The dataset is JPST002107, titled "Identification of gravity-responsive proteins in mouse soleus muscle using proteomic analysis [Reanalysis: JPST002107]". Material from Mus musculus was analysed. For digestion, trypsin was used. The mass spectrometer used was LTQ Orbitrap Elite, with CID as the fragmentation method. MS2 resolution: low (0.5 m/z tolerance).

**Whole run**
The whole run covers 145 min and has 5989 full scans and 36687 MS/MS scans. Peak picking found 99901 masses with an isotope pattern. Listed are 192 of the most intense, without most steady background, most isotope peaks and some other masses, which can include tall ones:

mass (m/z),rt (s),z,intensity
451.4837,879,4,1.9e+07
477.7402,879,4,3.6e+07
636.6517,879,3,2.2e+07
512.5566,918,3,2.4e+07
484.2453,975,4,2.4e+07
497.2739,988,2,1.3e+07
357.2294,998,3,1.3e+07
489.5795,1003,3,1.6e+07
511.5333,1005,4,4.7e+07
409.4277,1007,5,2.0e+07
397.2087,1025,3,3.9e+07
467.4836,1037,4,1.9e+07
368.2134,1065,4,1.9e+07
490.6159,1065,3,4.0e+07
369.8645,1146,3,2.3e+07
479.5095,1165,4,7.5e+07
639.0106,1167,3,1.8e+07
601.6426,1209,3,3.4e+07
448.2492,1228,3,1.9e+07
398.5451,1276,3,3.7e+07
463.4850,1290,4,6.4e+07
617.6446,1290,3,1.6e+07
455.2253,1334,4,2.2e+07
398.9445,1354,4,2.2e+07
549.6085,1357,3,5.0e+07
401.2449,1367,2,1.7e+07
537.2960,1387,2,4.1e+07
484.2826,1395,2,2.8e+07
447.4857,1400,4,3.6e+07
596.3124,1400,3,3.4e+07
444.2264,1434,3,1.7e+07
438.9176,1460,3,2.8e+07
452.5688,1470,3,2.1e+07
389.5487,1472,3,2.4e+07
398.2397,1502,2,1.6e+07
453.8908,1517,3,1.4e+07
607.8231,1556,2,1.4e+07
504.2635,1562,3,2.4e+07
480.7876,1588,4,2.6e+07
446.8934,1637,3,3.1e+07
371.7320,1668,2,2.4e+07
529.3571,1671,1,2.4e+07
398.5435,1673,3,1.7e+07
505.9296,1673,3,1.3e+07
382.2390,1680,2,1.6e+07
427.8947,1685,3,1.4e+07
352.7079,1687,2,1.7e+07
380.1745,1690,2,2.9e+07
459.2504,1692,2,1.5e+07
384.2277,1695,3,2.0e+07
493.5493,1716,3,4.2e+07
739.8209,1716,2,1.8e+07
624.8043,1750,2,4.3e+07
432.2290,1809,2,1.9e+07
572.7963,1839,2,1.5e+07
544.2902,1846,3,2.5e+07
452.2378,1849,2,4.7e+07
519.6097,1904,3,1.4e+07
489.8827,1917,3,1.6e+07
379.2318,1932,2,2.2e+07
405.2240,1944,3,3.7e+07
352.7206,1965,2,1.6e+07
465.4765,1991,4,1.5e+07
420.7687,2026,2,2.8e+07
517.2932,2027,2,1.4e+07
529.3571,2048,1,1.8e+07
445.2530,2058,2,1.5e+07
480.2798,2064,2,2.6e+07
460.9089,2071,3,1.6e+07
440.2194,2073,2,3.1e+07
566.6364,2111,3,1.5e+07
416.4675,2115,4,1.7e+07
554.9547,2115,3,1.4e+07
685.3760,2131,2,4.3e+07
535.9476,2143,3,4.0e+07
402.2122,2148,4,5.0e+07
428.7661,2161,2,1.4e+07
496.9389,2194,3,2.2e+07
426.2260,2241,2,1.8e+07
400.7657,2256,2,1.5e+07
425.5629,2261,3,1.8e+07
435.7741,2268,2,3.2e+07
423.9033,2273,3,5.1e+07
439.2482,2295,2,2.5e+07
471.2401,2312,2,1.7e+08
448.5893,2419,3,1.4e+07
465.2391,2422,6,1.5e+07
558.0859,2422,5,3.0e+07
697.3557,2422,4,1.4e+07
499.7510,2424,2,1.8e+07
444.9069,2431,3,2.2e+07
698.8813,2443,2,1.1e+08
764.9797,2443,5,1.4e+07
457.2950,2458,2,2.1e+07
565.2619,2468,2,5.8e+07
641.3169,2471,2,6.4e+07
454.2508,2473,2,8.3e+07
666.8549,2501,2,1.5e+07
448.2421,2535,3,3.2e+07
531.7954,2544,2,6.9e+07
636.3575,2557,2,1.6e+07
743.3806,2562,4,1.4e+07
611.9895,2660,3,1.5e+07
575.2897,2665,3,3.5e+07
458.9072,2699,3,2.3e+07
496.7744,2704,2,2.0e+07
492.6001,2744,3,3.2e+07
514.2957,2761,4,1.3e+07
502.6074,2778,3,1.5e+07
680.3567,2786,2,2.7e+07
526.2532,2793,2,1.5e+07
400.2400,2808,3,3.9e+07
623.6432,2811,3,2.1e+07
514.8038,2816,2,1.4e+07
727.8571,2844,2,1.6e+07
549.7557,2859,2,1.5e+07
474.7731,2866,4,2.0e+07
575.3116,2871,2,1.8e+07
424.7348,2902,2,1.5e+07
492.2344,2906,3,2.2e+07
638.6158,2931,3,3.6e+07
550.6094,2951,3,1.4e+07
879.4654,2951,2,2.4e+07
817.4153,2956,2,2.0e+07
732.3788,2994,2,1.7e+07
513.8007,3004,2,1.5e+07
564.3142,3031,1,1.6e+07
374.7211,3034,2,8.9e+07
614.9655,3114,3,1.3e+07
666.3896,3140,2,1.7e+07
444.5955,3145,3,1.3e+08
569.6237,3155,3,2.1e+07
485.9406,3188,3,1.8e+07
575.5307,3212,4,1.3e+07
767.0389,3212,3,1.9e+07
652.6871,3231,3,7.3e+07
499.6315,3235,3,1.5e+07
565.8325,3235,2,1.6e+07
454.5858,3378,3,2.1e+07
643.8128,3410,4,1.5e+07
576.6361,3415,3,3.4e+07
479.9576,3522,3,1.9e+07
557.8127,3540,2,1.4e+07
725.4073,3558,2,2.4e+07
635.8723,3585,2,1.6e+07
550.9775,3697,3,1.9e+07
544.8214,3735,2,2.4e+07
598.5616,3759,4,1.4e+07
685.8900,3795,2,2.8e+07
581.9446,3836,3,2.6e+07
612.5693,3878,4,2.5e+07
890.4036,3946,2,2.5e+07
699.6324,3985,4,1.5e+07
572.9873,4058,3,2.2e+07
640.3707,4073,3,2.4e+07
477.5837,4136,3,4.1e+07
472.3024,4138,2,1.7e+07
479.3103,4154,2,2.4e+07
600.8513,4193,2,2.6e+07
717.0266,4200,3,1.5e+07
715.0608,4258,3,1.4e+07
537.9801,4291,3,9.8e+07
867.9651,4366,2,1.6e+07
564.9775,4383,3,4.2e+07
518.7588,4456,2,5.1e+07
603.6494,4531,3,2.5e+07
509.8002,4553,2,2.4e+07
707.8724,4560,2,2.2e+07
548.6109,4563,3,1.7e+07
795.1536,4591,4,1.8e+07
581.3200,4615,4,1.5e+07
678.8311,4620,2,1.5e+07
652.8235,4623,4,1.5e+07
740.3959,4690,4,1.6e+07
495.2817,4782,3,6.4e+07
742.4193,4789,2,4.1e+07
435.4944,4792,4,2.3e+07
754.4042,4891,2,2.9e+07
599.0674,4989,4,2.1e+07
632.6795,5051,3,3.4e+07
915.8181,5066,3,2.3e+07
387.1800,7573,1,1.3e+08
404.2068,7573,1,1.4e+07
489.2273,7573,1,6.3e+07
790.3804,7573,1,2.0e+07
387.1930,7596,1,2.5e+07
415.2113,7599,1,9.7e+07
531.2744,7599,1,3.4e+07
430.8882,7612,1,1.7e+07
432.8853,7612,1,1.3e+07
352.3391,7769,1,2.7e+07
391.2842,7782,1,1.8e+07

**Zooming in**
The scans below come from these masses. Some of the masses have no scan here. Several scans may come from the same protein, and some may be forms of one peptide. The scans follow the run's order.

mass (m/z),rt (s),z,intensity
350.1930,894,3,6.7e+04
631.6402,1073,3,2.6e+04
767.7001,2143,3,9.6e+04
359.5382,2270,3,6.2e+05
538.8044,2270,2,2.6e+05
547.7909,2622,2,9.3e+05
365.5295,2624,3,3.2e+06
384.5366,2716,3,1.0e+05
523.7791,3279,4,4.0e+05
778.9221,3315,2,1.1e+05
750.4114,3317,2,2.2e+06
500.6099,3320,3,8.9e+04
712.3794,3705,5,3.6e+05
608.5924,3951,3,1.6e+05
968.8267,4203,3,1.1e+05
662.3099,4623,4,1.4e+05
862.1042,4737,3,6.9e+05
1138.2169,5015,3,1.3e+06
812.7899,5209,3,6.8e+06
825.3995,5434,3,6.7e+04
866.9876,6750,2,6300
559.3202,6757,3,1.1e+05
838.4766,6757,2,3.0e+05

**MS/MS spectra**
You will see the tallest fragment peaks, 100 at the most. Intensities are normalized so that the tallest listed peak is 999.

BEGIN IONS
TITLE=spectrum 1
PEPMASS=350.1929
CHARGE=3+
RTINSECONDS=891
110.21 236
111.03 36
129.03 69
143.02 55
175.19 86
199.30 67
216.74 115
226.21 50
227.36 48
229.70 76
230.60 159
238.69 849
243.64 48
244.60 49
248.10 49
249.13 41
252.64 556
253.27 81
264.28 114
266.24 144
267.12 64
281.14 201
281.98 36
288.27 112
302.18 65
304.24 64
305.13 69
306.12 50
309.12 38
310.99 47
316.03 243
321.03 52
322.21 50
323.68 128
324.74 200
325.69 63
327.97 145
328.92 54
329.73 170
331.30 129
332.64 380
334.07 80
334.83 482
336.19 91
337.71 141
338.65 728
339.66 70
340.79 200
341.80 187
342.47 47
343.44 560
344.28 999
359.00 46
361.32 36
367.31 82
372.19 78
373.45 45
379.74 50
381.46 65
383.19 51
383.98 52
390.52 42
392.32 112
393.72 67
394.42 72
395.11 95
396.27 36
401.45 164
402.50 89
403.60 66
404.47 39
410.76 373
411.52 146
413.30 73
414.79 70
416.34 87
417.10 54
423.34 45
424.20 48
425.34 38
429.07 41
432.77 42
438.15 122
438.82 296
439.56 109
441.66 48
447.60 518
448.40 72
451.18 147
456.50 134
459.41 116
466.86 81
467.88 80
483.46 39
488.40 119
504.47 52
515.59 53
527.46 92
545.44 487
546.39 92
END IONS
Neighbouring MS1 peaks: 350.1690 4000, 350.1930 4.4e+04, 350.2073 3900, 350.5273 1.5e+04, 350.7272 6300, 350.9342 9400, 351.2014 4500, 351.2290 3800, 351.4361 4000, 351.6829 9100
Peak identities:
| m/z | ion |
|---|---|
| 175.19 | y1 |
| 288.27 | y2 |
| 401.45 | y3 |
| 488.40 | y4 |
| 545.44 | y5 |
| 392.32 | y7++ |
| 456.50 | y8++ |
| 266.24 | b2 |
| 367.31 | b3 |
| 252.64 | b4++ |
| 281.14 | b5++ |
| 324.74 | b6++ |
| 438.15 | b8++ |
| 344.28 | precursor-H2O+++ |
| 110.21 | immonium H |
| 546.39 | y5 isotope |
Peptide: HQTHGSLLR
Confidence: 99%
Protein: Basement membrane-specific heparan sulfate proteoglycan core protein (Hspg2, Q05793)

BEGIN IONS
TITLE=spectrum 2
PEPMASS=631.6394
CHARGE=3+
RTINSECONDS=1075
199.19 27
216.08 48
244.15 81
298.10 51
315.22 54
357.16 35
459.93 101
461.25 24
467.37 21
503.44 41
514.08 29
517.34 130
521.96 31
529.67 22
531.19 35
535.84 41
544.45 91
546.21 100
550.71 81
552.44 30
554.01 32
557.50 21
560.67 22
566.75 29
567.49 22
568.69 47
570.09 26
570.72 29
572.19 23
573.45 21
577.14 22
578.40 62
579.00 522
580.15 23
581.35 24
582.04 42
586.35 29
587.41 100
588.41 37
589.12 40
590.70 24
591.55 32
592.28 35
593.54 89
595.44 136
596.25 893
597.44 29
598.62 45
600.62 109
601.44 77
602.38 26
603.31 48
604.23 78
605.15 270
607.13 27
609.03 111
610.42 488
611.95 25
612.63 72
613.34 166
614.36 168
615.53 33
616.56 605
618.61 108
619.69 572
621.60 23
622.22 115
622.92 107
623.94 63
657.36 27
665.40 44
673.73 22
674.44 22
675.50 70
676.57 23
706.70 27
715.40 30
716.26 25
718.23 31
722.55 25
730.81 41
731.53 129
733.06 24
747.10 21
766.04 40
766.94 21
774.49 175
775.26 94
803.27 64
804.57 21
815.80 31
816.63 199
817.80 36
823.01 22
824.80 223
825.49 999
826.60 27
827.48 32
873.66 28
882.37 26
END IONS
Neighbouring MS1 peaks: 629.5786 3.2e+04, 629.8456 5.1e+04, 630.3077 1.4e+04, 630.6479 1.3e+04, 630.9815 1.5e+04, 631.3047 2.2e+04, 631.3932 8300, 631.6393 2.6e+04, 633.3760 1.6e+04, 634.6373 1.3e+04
Peak identities: nothing assigned
Peptide: no confident match

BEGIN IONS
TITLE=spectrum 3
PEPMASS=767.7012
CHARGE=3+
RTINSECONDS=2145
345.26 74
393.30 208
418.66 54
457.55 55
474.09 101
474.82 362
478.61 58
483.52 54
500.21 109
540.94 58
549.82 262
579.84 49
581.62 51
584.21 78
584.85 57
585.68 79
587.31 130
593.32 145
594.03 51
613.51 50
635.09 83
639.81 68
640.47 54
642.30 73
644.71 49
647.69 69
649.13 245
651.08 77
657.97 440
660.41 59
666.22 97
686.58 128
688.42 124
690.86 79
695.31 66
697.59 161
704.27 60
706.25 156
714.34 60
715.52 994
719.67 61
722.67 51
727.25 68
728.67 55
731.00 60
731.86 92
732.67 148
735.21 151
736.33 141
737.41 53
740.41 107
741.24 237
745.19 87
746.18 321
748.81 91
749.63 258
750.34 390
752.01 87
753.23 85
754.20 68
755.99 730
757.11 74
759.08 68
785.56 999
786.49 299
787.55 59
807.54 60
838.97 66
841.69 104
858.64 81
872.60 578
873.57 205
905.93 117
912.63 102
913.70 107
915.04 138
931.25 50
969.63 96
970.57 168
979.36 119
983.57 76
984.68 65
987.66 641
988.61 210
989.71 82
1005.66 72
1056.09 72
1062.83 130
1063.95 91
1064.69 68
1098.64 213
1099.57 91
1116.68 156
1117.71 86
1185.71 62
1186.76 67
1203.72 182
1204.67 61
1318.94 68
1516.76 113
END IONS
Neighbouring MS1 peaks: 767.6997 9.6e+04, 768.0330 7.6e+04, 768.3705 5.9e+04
Peak identities:
| m/z | ion |
|---|---|
| 345.26 | y3 |
| 688.42 | y6 |
| 785.56 | y7 |
| 393.30 | y7++ |
| 872.60 | y8 |
| 987.66 | y9 |
| 1116.68 | y10 |
| 1203.72 | y11 |
| 731.00 | y14++ |
| 697.59 | b6 |
| 912.63 | b9 |
| 983.57 | b10 |
| 1098.64 | b11 |
| 549.82 | b11++ |
| 657.97 | b13++ |
| 715.52 | b14++ |
| 1516.76 | b15 |
| 759.08 | b15++ |
| 807.54 | b16++ |
| 979.36 | b19++ |
| 969.63 | y9-H2O |
| 686.58 | y13-H2O++ |
| 649.13 | b13-H2O++ |
| 593.32 | b12++ or y11-H2O++ |
| 786.49 | y7 isotope |
| 873.57 | y8 isotope |
| 988.61 | y9 isotope |
| 1099.57 | b11 isotope |
| 1117.71 | y10 isotope |
| 1204.67 | y11 isotope |
Peptide: VPKDEQGSAADSEDSPTIEAVR
Confidence: 99%
Protein: Delta-aminolevulinic acid dehydratase (Alad, P10518)

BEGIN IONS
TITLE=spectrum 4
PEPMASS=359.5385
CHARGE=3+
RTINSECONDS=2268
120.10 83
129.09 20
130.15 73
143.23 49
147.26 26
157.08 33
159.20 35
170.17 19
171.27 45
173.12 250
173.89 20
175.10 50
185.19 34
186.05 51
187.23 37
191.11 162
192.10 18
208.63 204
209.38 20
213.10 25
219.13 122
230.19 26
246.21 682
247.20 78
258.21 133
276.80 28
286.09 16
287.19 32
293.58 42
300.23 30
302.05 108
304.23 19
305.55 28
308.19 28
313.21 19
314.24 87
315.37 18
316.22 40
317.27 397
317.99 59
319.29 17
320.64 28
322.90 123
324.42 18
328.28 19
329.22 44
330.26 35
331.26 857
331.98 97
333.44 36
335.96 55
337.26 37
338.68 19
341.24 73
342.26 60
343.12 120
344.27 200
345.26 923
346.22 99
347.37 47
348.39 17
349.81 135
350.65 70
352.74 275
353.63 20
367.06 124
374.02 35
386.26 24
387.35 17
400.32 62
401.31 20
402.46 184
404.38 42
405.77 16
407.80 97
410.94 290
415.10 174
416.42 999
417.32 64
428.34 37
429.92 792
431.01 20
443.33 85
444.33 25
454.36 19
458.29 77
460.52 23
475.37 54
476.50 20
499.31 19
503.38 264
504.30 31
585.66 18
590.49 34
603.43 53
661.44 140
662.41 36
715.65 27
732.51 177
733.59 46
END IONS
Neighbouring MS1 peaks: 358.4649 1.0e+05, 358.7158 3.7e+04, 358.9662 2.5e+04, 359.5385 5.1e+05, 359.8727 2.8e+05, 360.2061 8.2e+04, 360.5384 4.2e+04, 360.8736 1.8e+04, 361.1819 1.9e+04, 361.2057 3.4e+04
Peak identities:
| m/z | ion |
|---|---|
| 345.26 | y3 |
| 503.38 | b4 |
| 732.51 | b7 |
| 367.06 | b7++ |
| 402.46 | b8++ |
| 208.63 | b3++ or y4++ |
| 331.26 | y7++ or b6++ |
| 416.42 | y4 or b3 |
| 661.44 | y7 or b6 |
| 504.30 | b4 isotope |
| 733.59 | b7 isotope |
Peptide: RMKSGTAAVR
Confidence: 95%
Protein: Isoform 2 of Phosphatase and actin regulator 3 (Phactr3, Q8BYK5-2)

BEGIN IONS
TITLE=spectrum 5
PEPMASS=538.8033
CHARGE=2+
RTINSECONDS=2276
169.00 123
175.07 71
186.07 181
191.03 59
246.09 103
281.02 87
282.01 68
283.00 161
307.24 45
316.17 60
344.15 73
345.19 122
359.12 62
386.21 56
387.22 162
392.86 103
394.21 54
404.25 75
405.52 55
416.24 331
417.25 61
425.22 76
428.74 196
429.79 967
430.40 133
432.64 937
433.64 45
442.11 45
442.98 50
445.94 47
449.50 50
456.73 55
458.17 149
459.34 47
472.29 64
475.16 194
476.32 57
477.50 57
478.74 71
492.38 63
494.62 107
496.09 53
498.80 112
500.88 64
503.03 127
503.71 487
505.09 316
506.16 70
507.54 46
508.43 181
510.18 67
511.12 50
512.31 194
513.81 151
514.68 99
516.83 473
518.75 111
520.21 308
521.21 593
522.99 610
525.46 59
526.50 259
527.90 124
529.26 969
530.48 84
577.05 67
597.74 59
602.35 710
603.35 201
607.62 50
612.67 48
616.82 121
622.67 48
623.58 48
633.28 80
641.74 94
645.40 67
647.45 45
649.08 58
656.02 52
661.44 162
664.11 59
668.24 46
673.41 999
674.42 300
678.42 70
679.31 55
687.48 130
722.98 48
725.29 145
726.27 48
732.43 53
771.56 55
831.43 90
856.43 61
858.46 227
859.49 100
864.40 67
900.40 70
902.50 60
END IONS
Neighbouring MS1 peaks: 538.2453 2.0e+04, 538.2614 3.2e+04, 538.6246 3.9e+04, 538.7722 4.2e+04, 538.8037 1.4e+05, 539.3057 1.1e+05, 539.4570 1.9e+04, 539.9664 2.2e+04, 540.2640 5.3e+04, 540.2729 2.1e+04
Peak identities:
| m/z | ion |
|---|---|
| 175.07 | y1 |
| 345.19 | y3 |
| 732.43 | b7 |
| 771.56 | y8-H2O |
| 416.24 | y4 or b3 |
| 661.44 | y7 or b6 |
Peptide: RMKSGTAAVR
Confidence: 55%
Next best: ANKDRVFAR 15%
More than one peptide fits the precursor and some of the fragments.
Protein: Isoform 2 of Phosphatase and actin regulator 3 (Phactr3, Q8BYK5-2), if the peptide is right

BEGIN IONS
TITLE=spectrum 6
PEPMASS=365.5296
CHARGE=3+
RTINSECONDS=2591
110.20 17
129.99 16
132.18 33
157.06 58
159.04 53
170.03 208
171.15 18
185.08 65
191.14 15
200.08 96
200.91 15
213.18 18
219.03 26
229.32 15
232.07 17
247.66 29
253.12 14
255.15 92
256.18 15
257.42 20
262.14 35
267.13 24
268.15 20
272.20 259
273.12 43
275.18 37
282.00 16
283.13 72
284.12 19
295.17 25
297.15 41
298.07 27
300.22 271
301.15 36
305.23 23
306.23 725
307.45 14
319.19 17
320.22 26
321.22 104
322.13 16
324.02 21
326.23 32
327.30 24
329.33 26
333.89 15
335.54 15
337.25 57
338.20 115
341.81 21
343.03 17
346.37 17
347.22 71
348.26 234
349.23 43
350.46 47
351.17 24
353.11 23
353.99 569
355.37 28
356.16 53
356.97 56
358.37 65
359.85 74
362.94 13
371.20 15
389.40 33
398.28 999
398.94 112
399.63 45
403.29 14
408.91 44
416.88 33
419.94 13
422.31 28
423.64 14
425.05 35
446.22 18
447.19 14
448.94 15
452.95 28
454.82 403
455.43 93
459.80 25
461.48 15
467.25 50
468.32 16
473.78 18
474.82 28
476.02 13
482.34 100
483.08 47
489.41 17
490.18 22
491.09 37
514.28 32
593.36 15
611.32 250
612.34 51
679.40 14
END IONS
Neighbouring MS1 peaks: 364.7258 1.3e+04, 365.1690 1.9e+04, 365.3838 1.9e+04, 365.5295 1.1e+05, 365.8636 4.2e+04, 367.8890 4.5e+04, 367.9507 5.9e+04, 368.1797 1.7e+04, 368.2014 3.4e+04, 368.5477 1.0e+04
Peak identities:
| m/z | ion |
|---|---|
| 262.14 | y2 |
| 200.08 | y3++ |
| 514.28 | y4 |
| 611.32 | y5 |
| 306.23 | y5++ |
| 398.28 | y7++ |
| 454.82 | y8++ |
| 300.22 | b2 |
| 353.99 | y6-H2O++ |
| 272.20 | a2 |
| 612.34 | y5 isotope |
Peptide: WLAIPDHSR
Confidence: 99%
Protein: Enoyl-CoA delta isomerase 1, mitochondrial (Eci1, P42125)

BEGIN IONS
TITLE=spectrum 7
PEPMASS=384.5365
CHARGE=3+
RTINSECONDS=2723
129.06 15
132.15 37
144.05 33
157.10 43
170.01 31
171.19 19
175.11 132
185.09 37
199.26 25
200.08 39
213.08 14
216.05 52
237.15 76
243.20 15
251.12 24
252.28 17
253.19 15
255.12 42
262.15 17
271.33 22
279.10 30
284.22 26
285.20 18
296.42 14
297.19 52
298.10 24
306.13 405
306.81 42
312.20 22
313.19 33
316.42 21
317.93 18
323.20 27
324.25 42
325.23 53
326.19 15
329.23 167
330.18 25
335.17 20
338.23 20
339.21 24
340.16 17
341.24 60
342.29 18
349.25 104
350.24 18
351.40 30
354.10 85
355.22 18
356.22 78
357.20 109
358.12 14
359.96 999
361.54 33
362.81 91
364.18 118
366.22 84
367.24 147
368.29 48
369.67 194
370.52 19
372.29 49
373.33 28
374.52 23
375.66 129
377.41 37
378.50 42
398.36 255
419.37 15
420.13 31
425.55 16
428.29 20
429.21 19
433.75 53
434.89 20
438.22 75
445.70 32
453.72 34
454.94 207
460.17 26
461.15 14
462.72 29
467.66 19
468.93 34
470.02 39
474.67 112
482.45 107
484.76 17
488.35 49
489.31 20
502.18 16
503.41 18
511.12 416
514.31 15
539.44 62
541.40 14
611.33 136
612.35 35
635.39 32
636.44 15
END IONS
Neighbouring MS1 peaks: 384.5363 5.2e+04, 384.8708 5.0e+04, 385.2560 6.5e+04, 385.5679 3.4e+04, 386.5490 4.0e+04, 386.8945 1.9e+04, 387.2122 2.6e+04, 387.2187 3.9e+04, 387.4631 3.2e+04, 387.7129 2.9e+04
Against scan 6, the neutral mass is about 57.02 Da heavier. The peaks in common include scan 6's y5, y5++, y7++ and y8++. Shifted by that mass: that scan's b2 to 357.20.
Peak identities:
| m/z | ion |
|---|---|
| 175.11 | y1 |
| 611.33 | y5 |
| 306.13 | y5++ |
| 362.81 | y6++ |
| 398.36 | y7++ |
| 454.94 | y8++ |
| 357.20 | b2 |
| 329.23 | a2 |
| 358.12 | b2 isotope |
| 612.35 | y5 isotope |
Peptide: (cam)-WLAIPDHSR
Confidence: 90%
Protein: Enoyl-CoA delta isomerase 1, mitochondrial (Eci1, P42125)

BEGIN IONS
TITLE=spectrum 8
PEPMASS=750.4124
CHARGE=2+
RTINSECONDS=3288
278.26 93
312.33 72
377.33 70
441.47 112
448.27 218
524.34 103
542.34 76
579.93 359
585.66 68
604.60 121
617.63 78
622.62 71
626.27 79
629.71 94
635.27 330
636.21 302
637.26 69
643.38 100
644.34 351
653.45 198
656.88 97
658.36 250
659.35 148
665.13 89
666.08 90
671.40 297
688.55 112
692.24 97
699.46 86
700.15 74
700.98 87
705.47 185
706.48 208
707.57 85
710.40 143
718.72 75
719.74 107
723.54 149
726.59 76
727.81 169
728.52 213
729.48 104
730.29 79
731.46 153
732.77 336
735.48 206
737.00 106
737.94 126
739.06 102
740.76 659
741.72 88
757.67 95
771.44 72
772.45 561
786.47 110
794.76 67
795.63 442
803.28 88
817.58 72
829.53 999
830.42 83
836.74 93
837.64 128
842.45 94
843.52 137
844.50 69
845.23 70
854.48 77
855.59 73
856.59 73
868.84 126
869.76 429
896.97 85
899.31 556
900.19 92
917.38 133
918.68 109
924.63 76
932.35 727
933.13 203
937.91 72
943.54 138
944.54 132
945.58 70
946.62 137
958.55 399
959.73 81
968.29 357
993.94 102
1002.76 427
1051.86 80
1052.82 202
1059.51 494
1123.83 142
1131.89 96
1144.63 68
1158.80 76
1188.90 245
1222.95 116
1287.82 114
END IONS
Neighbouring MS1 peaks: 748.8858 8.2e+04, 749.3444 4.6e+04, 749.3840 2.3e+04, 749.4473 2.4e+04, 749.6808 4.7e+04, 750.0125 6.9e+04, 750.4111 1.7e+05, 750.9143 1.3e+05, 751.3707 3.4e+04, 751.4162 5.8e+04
Peak identities:
| m/z | ion |
|---|---|
| 278.26 | y2 |
| 377.33 | y3 |
| 448.27 | y4 |
| 772.45 | y8 |
| 829.53 | y9 |
| 958.55 | y10 |
| 1059.51 | y11 |
| 1287.82 | y13 |
| 644.34 | y13++ |
| 700.98 | y14++ |
| 312.33 | b3 |
| 542.34 | b5 |
| 671.40 | b6 |
| 728.52 | b7 |
| 658.36 | y7-NH3 |
| 524.34 | b5-H2O |
| 653.45 | b6-H2O |
| 710.40 | b7-H2O |
| 643.38 | a6 |
| 729.48 | b7 isotope |
| 830.42 | y9 isotope |
| 959.73 | y10 isotope |
Peptide: VLVETEGPAGVAVMK
Confidence: 99%
Protein: Enoyl-CoA delta isomerase 1, mitochondrial (Eci1, P42125)

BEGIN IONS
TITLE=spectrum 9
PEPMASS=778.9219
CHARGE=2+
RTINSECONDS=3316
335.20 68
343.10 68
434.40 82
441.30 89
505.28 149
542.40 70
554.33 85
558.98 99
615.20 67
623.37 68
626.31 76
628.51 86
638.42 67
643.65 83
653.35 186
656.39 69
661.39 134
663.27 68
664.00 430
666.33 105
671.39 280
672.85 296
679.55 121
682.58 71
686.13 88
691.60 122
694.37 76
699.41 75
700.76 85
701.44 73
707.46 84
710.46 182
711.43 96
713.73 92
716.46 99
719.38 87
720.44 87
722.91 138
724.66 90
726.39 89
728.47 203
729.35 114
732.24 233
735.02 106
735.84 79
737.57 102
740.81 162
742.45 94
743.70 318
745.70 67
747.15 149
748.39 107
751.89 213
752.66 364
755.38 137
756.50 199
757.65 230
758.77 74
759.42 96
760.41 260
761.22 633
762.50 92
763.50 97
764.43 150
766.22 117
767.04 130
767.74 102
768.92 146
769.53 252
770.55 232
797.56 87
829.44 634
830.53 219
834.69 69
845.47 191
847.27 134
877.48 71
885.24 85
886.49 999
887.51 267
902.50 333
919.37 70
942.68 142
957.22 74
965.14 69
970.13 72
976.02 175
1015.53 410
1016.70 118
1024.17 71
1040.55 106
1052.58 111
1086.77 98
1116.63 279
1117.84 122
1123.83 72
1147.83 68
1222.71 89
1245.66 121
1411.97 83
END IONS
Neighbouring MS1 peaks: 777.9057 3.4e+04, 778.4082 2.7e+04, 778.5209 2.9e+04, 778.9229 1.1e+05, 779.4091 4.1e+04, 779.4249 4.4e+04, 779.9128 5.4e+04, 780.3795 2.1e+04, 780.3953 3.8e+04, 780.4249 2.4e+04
Relative to scan 8, this peptide measures about 57.02 Da heavier. The peaks in common include scan 8's b5, b6 and b7. Moved by the same mass: scan 8's y2 to 335.20, y4 to 505.28, y8 to 829.44, y9 to 886.49, y10 to 1015.53.
Peak identities:
| m/z | ion |
|---|---|
| 335.20 | y2 |
| 505.28 | y4 |
| 661.39 | y6 |
| 829.44 | y8 |
| 886.49 | y9 |
| 1015.53 | y10 |
| 1116.63 | y11 |
| 558.98 | y11++ |
| 1245.66 | y12 |
| 623.37 | y12++ |
| 672.85 | y13++ |
| 441.30 | b4 |
| 542.40 | b5 |
| 671.39 | b6 |
| 728.47 | b7 |
| 1052.58 | b11 |
| 1222.71 | b13 |
| 664.00 | y13-H2O++ |
| 653.35 | b6-H2O |
| 710.46 | b7-H2O |
| 711.43 | b7-H2O isotope |
| 729.35 | b7 isotope |
| 830.53 | y8 isotope |
| 887.51 | y9 isotope |
| 1016.70 | y10 isotope |
Peptide: VLVETEGPAGVAVM(cam)K
Confidence: 65%
Next best: VLVETEGPAGVAVMK(cam) 10%
The peaks do not settle the modification site.
Protein: Enoyl-CoA delta isomerase 1, mitochondrial (Eci1, P42125), if the peptide is right

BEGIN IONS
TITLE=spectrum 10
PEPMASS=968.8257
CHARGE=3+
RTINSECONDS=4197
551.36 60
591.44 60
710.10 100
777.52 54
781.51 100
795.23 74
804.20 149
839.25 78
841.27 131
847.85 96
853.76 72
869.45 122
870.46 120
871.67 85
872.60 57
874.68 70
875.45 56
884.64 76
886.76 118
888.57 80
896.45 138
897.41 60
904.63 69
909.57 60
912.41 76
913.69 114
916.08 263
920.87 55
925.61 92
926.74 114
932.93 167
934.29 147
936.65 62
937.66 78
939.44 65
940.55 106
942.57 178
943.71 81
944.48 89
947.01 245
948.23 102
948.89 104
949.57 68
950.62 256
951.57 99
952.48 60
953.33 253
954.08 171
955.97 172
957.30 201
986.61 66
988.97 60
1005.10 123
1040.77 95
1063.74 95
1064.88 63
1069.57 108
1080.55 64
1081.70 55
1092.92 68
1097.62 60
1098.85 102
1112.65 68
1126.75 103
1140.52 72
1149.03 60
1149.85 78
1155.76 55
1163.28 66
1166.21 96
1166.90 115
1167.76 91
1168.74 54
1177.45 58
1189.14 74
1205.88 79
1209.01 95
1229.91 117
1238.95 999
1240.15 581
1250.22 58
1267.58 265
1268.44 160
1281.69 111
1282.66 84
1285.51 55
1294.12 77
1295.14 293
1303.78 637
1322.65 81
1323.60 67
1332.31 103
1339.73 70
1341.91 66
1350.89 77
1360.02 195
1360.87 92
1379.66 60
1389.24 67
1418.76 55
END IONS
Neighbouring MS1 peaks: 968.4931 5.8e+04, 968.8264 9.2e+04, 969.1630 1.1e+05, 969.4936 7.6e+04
Peak identities: nothing assigned
Peptide: unassigned

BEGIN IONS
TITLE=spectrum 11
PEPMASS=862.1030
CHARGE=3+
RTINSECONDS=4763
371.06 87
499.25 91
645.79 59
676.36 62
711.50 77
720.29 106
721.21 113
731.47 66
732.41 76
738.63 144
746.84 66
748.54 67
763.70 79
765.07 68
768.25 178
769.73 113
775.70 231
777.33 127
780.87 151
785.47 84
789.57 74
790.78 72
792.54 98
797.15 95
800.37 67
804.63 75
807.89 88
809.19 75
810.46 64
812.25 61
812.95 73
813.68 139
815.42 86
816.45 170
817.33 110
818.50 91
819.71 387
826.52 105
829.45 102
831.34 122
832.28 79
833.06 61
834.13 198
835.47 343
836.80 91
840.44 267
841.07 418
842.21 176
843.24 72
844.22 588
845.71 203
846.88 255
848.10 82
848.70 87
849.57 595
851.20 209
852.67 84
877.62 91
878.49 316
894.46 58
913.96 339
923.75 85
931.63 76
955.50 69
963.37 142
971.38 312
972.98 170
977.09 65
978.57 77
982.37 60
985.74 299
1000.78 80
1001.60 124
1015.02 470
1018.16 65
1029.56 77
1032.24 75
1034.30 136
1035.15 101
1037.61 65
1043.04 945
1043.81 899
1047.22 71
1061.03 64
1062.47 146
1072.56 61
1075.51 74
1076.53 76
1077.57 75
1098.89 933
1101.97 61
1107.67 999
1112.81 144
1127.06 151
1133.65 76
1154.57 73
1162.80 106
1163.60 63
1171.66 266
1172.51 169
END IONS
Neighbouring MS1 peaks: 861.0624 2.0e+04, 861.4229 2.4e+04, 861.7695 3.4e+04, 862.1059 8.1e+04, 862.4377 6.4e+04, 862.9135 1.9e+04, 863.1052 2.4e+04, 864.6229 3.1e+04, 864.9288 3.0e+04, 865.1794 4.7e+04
Peak identities:
| m/z | ion |
|---|---|
| 731.47 | y7 |
| 878.49 | y8 |
| 711.50 | y13++ |
| 768.25 | y14++ |
| 849.57 | y15++ |
| 913.96 | y17++ |
| 971.38 | y18++ |
| 1043.04 | y20++ |
| 738.63 | y21+++ |
| 1171.66 | y22++ |
| 371.06 | b4 |
| 499.25 | b5 |
| 829.45 | b9 |
| 955.50 | b19++ |
| 1076.53 | b21++ |
Peptide: AGLEQGSDAGYLAESQKFGELALTK isolated at M+1
Confidence: 70%
Next best: AGLEQGSDAGYLAESQ(deam)KFGELALTK 10%
A deamidated peptide is hard to tell from a heavier isotope of the unmodified one.
Protein: Trifunctional enzyme subunit alpha, mitochondrial (Hadha, Q8BMS1)

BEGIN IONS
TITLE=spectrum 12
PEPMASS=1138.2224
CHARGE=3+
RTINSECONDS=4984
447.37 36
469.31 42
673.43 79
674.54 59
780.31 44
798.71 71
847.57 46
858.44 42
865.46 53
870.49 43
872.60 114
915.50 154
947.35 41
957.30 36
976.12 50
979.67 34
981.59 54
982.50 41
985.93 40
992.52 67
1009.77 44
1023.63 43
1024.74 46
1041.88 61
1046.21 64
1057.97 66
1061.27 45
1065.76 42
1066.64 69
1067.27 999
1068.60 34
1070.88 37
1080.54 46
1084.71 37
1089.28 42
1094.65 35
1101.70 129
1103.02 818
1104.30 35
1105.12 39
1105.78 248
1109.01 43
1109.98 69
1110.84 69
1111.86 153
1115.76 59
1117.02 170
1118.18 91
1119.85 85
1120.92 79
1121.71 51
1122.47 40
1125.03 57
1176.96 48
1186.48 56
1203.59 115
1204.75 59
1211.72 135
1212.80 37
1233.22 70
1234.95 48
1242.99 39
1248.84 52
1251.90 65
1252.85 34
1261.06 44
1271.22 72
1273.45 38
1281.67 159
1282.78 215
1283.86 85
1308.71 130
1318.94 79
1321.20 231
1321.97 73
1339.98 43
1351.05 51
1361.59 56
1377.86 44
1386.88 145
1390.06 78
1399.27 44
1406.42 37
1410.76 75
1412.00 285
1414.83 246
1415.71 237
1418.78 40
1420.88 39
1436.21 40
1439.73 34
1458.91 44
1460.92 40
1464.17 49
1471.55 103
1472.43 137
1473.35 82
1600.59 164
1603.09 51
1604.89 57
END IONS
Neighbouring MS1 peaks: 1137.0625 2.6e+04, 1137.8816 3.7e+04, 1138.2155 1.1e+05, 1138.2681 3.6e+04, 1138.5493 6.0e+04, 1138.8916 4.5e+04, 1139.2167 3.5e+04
Peak identities:
| m/z | ion |
|---|---|
| 872.60 | y8 |
| 1203.59 | y11 |
| 1604.89 | y16 |
| 1101.70 | y21++ |
| 1321.20 | y25++ |
| 1399.27 | y27++ |
| 469.31 | b4 |
| 673.43 | b6 |
| 1211.72 | b11 |
| 1308.71 | b12 |
| 1105.78 | b21++ |
| 1271.22 | b24++ |
| 1094.65 | b10-H2O |
| 1204.75 | y11 isotope |
| 1212.80 | b11 isotope |
Peptide: C(pyrocam)VLIFGVPSRVPKDEQGSAADSEDSPTIEAVR
Confidence: 35%
Protein: Delta-aminolevulinic acid dehydratase (Alad, P10518), if the peptide is right

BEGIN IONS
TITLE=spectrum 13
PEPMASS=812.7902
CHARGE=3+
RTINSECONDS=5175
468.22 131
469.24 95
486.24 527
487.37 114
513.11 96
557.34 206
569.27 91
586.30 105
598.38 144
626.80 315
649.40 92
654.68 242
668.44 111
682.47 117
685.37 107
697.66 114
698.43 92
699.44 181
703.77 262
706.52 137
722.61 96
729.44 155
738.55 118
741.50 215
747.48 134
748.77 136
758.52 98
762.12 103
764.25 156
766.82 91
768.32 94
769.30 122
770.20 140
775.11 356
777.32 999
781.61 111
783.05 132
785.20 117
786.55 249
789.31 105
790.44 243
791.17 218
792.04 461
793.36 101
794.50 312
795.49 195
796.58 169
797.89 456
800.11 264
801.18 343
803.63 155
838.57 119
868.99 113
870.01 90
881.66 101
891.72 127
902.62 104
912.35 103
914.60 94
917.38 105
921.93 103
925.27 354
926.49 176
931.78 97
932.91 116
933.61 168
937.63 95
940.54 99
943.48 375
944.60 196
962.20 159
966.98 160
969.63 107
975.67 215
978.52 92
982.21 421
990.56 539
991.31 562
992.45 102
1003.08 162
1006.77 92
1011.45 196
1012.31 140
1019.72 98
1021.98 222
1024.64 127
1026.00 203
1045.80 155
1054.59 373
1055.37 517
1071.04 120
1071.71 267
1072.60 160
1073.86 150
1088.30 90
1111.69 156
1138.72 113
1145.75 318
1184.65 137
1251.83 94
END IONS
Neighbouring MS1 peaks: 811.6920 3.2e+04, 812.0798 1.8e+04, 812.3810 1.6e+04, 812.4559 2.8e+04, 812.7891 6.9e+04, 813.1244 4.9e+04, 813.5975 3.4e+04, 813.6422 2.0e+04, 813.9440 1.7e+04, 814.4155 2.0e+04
Peak identities:
| m/z | ion |
|---|---|
| 486.24 | y4 |
| 557.34 | y5 |
| 685.37 | y6 |
| 943.48 | y8 |
| 1071.71 | y9 |
| 1184.65 | y10 |
| 649.40 | y11++ |
| 706.52 | y12++ |
| 868.99 | y15++ |
| 990.56 | y17++ |
| 1054.59 | y18++ |
| 775.11 | y20+++ |
| 626.80 | b11++ |
| 940.54 | b16++ |
| 1024.64 | b18++ |
| 1145.75 | b20++ |
| 487.37 | y4 isotope |
| 944.60 | y8 isotope |
| 1072.60 | y9 isotope |
Peptide: (carb)-ATLKDQLIVNLLKEEQAPQNK
Confidence: 85%
Protein: L-lactate dehydrogenase A chain (Ldha, P06151)

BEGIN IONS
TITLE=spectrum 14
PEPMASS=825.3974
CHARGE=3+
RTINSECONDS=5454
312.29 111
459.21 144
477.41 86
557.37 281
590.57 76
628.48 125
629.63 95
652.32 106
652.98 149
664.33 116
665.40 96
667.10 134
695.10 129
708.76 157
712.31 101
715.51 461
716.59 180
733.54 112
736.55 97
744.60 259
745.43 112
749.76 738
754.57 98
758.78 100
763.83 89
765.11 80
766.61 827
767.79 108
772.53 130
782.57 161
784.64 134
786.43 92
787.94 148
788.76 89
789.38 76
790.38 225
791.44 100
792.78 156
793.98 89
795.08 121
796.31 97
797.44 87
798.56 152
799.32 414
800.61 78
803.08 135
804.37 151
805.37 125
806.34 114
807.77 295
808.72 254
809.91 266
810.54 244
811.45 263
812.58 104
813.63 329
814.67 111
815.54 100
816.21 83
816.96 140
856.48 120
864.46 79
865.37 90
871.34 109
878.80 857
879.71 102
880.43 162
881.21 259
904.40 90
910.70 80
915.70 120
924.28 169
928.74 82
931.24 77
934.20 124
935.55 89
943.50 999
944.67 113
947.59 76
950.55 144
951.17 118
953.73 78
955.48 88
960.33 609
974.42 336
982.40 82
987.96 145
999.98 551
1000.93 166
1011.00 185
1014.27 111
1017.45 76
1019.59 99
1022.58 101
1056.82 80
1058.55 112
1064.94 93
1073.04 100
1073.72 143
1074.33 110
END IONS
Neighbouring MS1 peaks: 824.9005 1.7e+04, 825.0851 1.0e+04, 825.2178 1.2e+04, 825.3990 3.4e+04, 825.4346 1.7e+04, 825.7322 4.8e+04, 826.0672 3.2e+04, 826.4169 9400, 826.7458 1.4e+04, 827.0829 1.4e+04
Peak identities: nothing assigned
Peptide: no peptide assigned

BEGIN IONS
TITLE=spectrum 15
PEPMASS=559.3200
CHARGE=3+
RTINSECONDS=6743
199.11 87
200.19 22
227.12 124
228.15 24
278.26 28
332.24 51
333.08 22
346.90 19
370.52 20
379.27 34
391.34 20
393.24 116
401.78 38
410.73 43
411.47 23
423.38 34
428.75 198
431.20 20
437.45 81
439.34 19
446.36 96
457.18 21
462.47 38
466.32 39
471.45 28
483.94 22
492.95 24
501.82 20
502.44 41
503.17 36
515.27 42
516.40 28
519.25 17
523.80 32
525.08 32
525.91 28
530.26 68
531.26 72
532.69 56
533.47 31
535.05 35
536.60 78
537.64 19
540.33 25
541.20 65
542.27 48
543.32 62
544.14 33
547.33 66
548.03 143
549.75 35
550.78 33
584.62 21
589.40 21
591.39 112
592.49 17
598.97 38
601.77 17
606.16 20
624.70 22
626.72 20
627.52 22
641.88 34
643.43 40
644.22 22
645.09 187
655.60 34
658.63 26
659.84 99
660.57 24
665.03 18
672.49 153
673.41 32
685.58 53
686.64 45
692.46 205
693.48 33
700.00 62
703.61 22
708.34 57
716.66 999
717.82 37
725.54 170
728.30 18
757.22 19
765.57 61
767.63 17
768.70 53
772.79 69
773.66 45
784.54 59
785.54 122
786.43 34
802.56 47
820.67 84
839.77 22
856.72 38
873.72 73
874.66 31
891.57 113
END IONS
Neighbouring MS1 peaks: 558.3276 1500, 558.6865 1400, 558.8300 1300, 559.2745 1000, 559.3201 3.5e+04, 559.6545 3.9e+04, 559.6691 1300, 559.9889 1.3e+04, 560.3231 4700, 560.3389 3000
Peak identities:
| m/z | ion |
|---|---|
| 278.26 | y2 |
| 391.34 | y3 |
| 591.39 | y5 |
| 692.46 | y6 |
| 891.57 | y8 |
| 446.36 | y8++ |
| 725.54 | y13++ |
| 227.12 | b2 |
| 411.47 | b4 |
| 672.49 | b6 |
| 785.54 | b7 |
| 393.24 | b7++ |
| 428.75 | b8++ |
| 437.45 | y8-H2O++ |
| 716.66 | y13-H2O++ |
| 592.49 | y5 isotope |
| 673.41 | b6 isotope |
| 693.48 | y6 isotope |
| 786.43 | b7 isotope |
Peptide: ILLANFLAQTEALMK
Confidence: 99%
Protein: Glucose-6-phosphate isomerase (Gpi, P06745)

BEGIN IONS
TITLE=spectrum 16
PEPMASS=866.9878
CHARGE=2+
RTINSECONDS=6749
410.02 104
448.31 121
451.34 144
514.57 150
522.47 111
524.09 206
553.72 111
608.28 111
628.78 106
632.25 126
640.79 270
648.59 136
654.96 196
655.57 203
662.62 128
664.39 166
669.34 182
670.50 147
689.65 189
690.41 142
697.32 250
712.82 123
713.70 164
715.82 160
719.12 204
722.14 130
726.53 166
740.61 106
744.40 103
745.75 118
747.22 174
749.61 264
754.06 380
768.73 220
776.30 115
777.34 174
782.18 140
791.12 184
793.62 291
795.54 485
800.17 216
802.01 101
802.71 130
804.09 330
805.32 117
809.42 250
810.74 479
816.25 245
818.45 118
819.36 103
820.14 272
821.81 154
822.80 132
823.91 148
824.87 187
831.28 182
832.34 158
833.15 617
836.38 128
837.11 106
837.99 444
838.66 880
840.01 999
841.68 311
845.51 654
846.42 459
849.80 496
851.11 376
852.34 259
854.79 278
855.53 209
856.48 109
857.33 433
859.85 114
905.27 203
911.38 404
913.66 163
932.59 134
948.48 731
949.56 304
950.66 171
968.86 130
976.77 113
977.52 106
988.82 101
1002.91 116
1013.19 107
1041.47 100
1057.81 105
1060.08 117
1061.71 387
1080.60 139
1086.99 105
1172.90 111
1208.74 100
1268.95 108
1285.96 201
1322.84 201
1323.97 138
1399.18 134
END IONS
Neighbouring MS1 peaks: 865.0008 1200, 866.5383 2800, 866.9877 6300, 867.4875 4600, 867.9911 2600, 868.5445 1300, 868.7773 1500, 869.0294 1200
Compared with scan 15, the neutral mass is about 57.02 Da heavier. Moved by the same mass, divided by the ion's charge: that scan's y3 to 448.31, y5 to 648.59, y6 to 749.61, y8 to 948.48, y13++ to 754.06.
Peak identities:
| m/z | ion |
|---|---|
| 448.31 | y3 |
| 648.59 | y5 |
| 749.61 | y6 |
| 948.48 | y8 |
| 1061.71 | y9 |
| 1208.74 | y10 |
| 1322.84 | y11 |
| 754.06 | y13++ |
| 810.74 | y14++ |
| 1285.96 | b12 |
| 655.57 | b6-NH3 |
| 838.66 | b8-H2O |
| 949.56 | y8 isotope |
| 1323.97 | y11 isotope |
Peptide: ILLANFLAQTEALM(cam)K
Confidence: 65%
Next best: ILLANFLAQTEALMK(cam) 5%
The peaks do not settle the modification site.
Protein: Glucose-6-phosphate isomerase (Gpi, P06745), if the peptide is right

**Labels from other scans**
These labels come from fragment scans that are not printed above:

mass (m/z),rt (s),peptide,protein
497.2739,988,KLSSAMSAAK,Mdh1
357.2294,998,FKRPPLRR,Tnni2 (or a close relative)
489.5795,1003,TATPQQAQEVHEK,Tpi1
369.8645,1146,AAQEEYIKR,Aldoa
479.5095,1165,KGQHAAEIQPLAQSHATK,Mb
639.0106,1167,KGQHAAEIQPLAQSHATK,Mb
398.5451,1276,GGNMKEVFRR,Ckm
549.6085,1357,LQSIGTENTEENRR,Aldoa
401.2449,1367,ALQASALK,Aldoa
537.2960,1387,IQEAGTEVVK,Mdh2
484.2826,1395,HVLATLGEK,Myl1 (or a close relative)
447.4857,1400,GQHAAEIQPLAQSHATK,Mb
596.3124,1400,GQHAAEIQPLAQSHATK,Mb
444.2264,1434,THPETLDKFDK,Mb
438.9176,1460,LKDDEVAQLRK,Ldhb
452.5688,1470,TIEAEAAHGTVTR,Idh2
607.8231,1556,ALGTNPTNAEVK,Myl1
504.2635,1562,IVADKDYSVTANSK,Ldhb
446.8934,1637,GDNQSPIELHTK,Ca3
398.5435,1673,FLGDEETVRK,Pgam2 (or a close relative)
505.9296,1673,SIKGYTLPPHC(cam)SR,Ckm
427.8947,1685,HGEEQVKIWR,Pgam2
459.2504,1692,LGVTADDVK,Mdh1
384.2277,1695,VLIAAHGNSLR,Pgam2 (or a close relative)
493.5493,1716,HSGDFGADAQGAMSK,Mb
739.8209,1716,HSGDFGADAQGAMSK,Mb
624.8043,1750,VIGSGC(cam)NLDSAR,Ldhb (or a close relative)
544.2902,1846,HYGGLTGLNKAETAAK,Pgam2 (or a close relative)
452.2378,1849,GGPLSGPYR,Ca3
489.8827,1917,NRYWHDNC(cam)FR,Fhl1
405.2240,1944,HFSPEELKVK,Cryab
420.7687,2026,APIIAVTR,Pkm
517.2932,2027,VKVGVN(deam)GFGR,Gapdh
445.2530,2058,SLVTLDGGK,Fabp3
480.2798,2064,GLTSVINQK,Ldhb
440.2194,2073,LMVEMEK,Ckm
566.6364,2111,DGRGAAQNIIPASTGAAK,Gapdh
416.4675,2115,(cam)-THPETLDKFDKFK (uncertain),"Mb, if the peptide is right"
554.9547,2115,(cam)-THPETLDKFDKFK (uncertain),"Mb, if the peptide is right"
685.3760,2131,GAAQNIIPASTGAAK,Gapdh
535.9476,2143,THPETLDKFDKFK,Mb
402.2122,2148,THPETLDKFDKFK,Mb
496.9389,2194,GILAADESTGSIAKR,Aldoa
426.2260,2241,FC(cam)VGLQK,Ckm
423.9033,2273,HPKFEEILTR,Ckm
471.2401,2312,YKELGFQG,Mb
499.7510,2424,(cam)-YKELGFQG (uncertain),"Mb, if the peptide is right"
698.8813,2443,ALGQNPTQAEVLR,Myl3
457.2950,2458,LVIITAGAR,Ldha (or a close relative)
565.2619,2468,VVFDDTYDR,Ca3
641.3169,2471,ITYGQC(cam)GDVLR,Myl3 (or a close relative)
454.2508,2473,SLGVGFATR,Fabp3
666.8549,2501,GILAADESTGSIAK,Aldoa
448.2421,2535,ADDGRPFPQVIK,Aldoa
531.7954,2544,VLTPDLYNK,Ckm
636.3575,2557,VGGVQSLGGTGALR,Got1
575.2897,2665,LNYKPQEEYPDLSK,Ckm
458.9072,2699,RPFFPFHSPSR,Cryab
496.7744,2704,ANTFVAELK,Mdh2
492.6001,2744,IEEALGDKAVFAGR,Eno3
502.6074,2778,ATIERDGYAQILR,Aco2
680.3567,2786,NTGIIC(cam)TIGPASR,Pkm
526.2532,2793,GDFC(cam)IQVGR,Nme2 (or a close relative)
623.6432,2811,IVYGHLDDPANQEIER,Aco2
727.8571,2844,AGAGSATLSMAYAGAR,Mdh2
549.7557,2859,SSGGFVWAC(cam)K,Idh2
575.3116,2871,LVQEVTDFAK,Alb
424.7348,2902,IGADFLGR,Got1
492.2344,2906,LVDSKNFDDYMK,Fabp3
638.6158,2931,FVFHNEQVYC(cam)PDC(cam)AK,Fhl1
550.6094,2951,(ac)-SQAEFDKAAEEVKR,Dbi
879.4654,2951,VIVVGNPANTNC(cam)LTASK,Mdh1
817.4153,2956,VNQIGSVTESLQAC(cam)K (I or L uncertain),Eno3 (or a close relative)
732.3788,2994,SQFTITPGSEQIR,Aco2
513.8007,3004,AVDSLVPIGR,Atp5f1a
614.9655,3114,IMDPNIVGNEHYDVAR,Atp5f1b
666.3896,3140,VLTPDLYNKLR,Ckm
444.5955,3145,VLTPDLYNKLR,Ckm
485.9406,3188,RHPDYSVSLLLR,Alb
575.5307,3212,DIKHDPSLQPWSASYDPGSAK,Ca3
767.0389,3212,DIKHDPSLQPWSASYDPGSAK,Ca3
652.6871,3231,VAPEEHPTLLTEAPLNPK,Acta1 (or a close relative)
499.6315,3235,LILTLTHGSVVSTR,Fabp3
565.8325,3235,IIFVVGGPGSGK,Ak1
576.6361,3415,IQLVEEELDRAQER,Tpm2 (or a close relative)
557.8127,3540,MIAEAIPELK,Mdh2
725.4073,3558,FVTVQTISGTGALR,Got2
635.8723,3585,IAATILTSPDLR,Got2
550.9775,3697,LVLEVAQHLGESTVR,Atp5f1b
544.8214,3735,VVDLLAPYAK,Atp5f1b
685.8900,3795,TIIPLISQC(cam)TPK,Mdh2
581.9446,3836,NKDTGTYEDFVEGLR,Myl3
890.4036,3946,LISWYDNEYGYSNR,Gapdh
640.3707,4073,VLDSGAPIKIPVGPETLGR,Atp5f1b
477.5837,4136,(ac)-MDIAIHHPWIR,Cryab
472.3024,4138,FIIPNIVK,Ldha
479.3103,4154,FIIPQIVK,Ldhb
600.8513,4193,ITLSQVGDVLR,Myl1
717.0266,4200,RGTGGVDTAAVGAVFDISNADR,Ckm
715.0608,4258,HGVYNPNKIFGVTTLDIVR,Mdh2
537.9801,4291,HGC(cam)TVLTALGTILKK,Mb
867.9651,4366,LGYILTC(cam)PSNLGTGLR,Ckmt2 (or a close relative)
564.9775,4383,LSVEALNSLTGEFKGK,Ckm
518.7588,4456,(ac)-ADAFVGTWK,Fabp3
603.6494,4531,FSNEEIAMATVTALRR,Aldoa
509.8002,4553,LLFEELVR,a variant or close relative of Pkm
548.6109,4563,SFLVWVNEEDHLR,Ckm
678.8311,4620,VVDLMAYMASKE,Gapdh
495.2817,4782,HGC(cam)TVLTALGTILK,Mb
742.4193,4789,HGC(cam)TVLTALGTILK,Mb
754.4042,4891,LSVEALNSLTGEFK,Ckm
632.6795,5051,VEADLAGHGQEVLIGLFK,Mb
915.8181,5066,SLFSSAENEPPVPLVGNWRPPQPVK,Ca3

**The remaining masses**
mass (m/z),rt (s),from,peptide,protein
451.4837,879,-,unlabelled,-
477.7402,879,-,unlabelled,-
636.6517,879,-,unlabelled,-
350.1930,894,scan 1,HQTHGSLLR,Hspg2
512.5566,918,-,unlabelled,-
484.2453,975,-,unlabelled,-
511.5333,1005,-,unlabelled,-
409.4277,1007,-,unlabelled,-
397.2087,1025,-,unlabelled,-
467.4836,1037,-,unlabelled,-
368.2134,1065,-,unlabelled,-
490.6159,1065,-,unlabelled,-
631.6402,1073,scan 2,unlabelled,-
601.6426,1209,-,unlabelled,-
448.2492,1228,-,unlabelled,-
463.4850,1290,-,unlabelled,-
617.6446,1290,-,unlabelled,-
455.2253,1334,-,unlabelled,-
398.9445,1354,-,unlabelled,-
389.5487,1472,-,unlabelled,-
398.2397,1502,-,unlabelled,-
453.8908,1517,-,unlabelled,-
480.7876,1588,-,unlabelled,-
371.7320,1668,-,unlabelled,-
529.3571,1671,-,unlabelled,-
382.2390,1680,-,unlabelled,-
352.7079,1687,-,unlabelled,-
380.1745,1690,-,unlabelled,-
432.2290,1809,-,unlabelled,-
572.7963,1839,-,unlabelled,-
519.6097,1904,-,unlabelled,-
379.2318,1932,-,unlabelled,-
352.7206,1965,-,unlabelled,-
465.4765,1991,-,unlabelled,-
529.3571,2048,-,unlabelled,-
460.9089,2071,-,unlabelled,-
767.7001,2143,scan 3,VPKDEQGSAADSEDSPTIEAVR,Alad
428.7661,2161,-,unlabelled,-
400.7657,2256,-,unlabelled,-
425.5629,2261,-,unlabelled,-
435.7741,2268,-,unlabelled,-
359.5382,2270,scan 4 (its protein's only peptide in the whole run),RMKSGTAAVR,Phactr3 (rests on one peptide)
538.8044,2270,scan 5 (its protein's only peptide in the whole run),RMKSGTAAVR (uncertain),"Phactr3, if the peptide is right (rests on one peptide)"
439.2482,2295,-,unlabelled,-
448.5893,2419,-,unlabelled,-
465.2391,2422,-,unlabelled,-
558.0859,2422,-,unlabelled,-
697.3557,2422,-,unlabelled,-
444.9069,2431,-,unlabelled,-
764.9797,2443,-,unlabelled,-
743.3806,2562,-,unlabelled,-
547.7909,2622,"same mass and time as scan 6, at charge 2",WLAIPDHSR,Eci1
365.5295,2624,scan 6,WLAIPDHSR,Eci1
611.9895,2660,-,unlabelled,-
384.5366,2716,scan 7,(cam)-WLAIPDHSR,Eci1
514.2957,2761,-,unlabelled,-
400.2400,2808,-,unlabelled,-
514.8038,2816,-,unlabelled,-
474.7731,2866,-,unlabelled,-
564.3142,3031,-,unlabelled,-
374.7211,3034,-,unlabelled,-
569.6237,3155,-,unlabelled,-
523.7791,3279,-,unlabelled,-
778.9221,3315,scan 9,VLVETEGPAGVAVM(cam)K (uncertain),"Eci1, if the peptide is right"
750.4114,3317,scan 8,VLVETEGPAGVAVMK,Eci1
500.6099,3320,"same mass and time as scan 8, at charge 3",VLVETEGPAGVAVMK,Eci1
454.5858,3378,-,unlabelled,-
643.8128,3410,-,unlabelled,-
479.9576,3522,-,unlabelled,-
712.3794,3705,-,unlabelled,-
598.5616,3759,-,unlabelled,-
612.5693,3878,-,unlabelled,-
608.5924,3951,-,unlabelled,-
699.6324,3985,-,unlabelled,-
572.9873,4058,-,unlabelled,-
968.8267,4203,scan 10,unlabelled,-
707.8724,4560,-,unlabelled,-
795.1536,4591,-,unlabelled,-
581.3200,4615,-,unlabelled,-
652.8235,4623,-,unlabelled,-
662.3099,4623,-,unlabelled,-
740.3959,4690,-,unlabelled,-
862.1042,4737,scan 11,AGLEQGSDAGYLAESQKFGELALTK isolated at M+1 (uncertain),Hadha
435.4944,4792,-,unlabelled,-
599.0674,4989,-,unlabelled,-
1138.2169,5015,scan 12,C(pyrocam)VLIFGVPSRVPKDEQGSAADSEDSPTIEAVR (only a guess),"Alad, if the peptide is right"
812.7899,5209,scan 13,(carb)-ATLKDQLIVNLLKEEQAPQNK,Ldha
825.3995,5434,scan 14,unlabelled,-
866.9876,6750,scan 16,ILLANFLAQTEALM(cam)K (uncertain),"Gpi, if the peptide is right"
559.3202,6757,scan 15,ILLANFLAQTEALMK,Gpi
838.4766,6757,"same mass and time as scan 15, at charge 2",ILLANFLAQTEALMK,Gpi
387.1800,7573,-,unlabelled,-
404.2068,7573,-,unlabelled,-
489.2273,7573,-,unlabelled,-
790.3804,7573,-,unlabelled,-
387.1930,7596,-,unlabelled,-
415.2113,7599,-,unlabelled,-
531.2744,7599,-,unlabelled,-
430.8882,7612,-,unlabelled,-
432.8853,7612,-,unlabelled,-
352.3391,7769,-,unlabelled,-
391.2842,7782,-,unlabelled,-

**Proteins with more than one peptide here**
- Scans 6, 7 and 8: 2 peptides of Enoyl-CoA delta isomerase 1, mitochondrial (Eci1, P42125). These scans cover residues 34-48 and 230-238 of its 289 residues. Scan 9 may belong here too.